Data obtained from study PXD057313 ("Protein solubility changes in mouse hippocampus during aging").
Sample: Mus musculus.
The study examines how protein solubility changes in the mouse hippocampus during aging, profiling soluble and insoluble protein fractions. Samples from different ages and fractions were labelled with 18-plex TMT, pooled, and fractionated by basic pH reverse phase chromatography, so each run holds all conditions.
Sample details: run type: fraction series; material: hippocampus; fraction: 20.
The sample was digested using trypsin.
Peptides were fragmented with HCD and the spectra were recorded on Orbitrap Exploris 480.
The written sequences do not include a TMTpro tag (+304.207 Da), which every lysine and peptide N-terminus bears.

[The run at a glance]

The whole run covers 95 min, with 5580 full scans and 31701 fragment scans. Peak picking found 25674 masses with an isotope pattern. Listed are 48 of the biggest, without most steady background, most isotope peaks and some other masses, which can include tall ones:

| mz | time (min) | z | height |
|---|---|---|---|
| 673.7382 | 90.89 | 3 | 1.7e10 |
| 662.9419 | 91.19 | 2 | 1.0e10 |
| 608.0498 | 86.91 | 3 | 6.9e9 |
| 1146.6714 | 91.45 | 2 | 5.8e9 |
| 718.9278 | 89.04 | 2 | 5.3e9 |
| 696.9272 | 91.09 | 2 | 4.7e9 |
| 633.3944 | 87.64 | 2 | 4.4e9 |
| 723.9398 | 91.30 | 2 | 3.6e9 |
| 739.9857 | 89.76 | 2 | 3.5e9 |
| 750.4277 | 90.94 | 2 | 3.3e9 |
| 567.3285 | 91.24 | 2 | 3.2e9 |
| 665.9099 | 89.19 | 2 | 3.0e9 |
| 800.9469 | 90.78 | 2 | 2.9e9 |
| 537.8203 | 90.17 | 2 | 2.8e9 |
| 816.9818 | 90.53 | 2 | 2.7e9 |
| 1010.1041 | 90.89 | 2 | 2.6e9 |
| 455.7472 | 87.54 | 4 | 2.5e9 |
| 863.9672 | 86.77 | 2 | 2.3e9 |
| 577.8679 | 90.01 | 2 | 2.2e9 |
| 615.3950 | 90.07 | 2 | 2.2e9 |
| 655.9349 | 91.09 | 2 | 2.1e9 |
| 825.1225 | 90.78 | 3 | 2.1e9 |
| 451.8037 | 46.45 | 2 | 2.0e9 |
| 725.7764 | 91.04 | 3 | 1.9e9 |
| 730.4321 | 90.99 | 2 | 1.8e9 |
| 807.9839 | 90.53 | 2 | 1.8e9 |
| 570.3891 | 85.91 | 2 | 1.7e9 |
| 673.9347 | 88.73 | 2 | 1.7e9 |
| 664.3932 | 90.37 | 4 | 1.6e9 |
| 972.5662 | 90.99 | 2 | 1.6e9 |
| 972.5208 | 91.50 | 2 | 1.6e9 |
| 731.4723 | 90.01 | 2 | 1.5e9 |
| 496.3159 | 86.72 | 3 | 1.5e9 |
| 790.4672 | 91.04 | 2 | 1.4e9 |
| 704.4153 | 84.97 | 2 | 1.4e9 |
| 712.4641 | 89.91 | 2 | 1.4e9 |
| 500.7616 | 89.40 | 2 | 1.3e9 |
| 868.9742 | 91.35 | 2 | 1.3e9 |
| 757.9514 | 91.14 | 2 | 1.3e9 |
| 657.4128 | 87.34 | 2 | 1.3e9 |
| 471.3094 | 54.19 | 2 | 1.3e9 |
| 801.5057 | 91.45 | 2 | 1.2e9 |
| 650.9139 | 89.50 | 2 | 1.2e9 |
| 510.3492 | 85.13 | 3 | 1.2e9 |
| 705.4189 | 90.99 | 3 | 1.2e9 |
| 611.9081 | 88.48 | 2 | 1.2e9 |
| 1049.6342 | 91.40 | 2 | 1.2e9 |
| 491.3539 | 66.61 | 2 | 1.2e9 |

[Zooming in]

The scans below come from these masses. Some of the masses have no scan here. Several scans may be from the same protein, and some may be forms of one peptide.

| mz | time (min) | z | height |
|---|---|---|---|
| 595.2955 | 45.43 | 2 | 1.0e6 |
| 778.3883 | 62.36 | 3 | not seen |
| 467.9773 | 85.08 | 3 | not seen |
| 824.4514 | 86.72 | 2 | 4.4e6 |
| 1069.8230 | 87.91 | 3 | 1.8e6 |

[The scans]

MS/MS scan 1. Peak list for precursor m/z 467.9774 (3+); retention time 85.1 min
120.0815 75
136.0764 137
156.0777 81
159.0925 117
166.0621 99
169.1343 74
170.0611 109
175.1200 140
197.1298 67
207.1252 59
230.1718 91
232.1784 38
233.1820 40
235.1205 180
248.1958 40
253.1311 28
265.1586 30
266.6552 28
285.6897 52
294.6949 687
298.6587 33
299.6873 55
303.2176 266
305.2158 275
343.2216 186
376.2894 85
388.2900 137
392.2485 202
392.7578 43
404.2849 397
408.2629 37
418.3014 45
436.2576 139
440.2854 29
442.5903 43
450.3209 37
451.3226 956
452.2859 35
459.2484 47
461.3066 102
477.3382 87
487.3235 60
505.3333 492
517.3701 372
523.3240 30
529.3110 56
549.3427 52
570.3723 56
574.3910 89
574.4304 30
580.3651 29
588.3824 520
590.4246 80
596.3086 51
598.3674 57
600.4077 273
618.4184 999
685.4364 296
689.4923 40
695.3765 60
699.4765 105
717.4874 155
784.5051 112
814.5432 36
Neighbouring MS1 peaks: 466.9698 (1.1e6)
Peak labels:
169.1343  internal VP-CO
197.1298  internal VP
207.1252  internal PH-CO
235.1205  internal PH
294.6949  y2++
305.2158  intact tag
343.2216  y3++
376.2894  a1
392.7578  y4++
404.2849  b1
451.3226  y1
517.3701  b2
570.3723  y2-H2O
588.3824  y2
590.4246  a3
600.4077  b3-H2O
618.4184  b3
685.4364  y3
689.4923  a4
699.4765  b4-H2O
717.4874  b4
784.5051  y4
814.5432  b5
Possible identities:
1. VITVPHK - secure
From: Metaxin-1 (Mtx1, A0A6I8MWZ8)

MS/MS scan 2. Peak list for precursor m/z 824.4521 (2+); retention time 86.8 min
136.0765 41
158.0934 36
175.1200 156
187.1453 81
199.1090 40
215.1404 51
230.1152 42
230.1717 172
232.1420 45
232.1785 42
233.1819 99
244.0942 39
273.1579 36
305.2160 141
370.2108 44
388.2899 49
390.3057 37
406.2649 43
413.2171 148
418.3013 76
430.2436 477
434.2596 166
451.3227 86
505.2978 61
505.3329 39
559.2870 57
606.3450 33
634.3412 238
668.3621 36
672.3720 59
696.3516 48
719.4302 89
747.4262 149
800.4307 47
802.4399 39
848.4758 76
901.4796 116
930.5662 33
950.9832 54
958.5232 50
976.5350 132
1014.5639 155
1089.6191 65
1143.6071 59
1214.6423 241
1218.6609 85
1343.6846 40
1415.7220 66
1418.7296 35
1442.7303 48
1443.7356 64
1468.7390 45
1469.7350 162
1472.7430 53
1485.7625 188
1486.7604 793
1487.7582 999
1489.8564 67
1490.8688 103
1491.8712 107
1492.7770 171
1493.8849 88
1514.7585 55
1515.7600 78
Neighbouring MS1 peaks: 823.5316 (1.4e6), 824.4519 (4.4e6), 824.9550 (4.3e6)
Peak labels:
158.0934  y1-NH3
175.1200  y1
232.1420  y2
305.2160  intact tag
406.2649  a1
413.2171  y4-NH3
430.2436  y4
434.2596  b1
505.2978  b2
559.2870  y5
606.3450  a3
634.3412  b3
672.3720  y6
719.4302  a4
747.4262  b4
800.4307  y7
848.4758  b5
901.4796  y8
958.5232  b6-H2O
976.5350  b6
1014.5639  y9
1089.6191  b7
1143.6071  y10
1214.6423  y11
1218.6609  b8
Possible identities:
1. EAEITQIEPTGR - secure
From: Bromodomain-containing protein 7 (Brd7, O88665)

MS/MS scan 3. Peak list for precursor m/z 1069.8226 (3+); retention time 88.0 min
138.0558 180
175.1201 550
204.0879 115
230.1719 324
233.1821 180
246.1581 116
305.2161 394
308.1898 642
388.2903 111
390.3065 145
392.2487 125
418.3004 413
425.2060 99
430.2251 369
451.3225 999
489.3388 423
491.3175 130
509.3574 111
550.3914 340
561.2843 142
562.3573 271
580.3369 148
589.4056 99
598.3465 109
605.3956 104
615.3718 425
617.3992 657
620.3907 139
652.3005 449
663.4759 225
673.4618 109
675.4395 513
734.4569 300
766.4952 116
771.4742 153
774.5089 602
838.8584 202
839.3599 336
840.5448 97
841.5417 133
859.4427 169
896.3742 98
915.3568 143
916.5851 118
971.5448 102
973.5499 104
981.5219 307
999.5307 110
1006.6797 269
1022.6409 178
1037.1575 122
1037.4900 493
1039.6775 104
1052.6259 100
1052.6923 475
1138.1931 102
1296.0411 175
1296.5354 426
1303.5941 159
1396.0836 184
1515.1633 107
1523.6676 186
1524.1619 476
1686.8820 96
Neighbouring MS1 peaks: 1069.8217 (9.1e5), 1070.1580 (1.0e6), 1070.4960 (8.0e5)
Peak labels:
175.1201  y1
305.2161  intact tag
308.1898  y6++
390.3065  a1
418.3004  b1
430.2251  y8++
489.3388  b2
589.4056  a3
598.3465  y6-NH3
615.3718  y6
617.3992  b3
652.3005  y12++
771.4742  b5
838.8584  y15++
839.3599  y15++ 13C
859.4427  y8
896.3742  y16++
999.5307  b8-NH3
1296.0411  y25++
1296.5354  y25++ 13C
1303.5941  y12
Possible identities:
1. LAQPGMGGAEAEDEEDAEEDEDAAAARR - probable
From: Dapper homolog 3 (Dact3, Q0PHV7)

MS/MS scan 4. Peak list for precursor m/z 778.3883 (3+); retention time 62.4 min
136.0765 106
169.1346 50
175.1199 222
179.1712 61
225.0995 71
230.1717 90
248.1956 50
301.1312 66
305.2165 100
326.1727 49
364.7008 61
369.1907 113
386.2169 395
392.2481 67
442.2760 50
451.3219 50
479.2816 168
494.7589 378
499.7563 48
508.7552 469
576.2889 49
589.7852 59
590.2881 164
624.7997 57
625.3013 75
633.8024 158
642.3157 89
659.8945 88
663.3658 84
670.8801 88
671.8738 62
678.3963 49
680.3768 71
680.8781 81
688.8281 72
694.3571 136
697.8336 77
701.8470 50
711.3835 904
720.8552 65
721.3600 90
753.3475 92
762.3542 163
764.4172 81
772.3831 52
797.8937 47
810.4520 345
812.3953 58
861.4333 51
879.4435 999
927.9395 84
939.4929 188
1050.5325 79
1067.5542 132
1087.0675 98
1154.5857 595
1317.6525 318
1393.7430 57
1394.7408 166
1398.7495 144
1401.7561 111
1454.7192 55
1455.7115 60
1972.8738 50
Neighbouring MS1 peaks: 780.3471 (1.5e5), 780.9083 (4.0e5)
Peak labels:
136.0765  imm(Y)
175.1199  y1
301.1312  internal HY
305.2165  intact tag
326.1727  internal EVP
369.1907  y3-NH3
386.2169  y3
392.2481  b1
479.2816  b2
508.7552  b7++
590.2881  b8++
624.7997  b9-H2O++
625.3013  b9-H2O++ 13C
633.8024  b9++
663.3658  b4
688.8281  b10-H2O++
694.3571  y6-NH3
697.8336  b10++
711.3835  y6
753.3475  b11-H2O++
762.3542  b11++
764.4172  b5
772.3831  precursor-H2O+++
810.4520  y7
861.4333  b6-H2O
879.4435  b6
927.9395  y16++
939.4929  y8
1050.5325  y9-NH3
1067.5542  y9
1154.5857  y10
1317.6525  y11
1454.7192  y12
1455.7115  y12 13C
Possible identities:
1. SSPSTDHYSQEVPVEPNR - secure
From: Protein Shroom2 (Shroom2, A2ALU4)

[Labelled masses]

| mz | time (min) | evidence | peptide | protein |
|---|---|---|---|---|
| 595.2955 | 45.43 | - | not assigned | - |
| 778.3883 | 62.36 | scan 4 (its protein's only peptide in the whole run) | SSPSTDHYSQEVPVEPNR | Shroom2 (rests on one peptide) |
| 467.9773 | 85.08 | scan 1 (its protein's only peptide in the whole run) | VITVPHK | Mtx1 (rests on one peptide) |
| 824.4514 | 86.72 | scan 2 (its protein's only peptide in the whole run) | EAEITQIEPTGR | Brd7 (rests on one peptide) |
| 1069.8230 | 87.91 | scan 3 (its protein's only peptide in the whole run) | LAQPGMGGAEAEDEEDAEEDEDAAAARR | Dact3 (rests on one peptide) |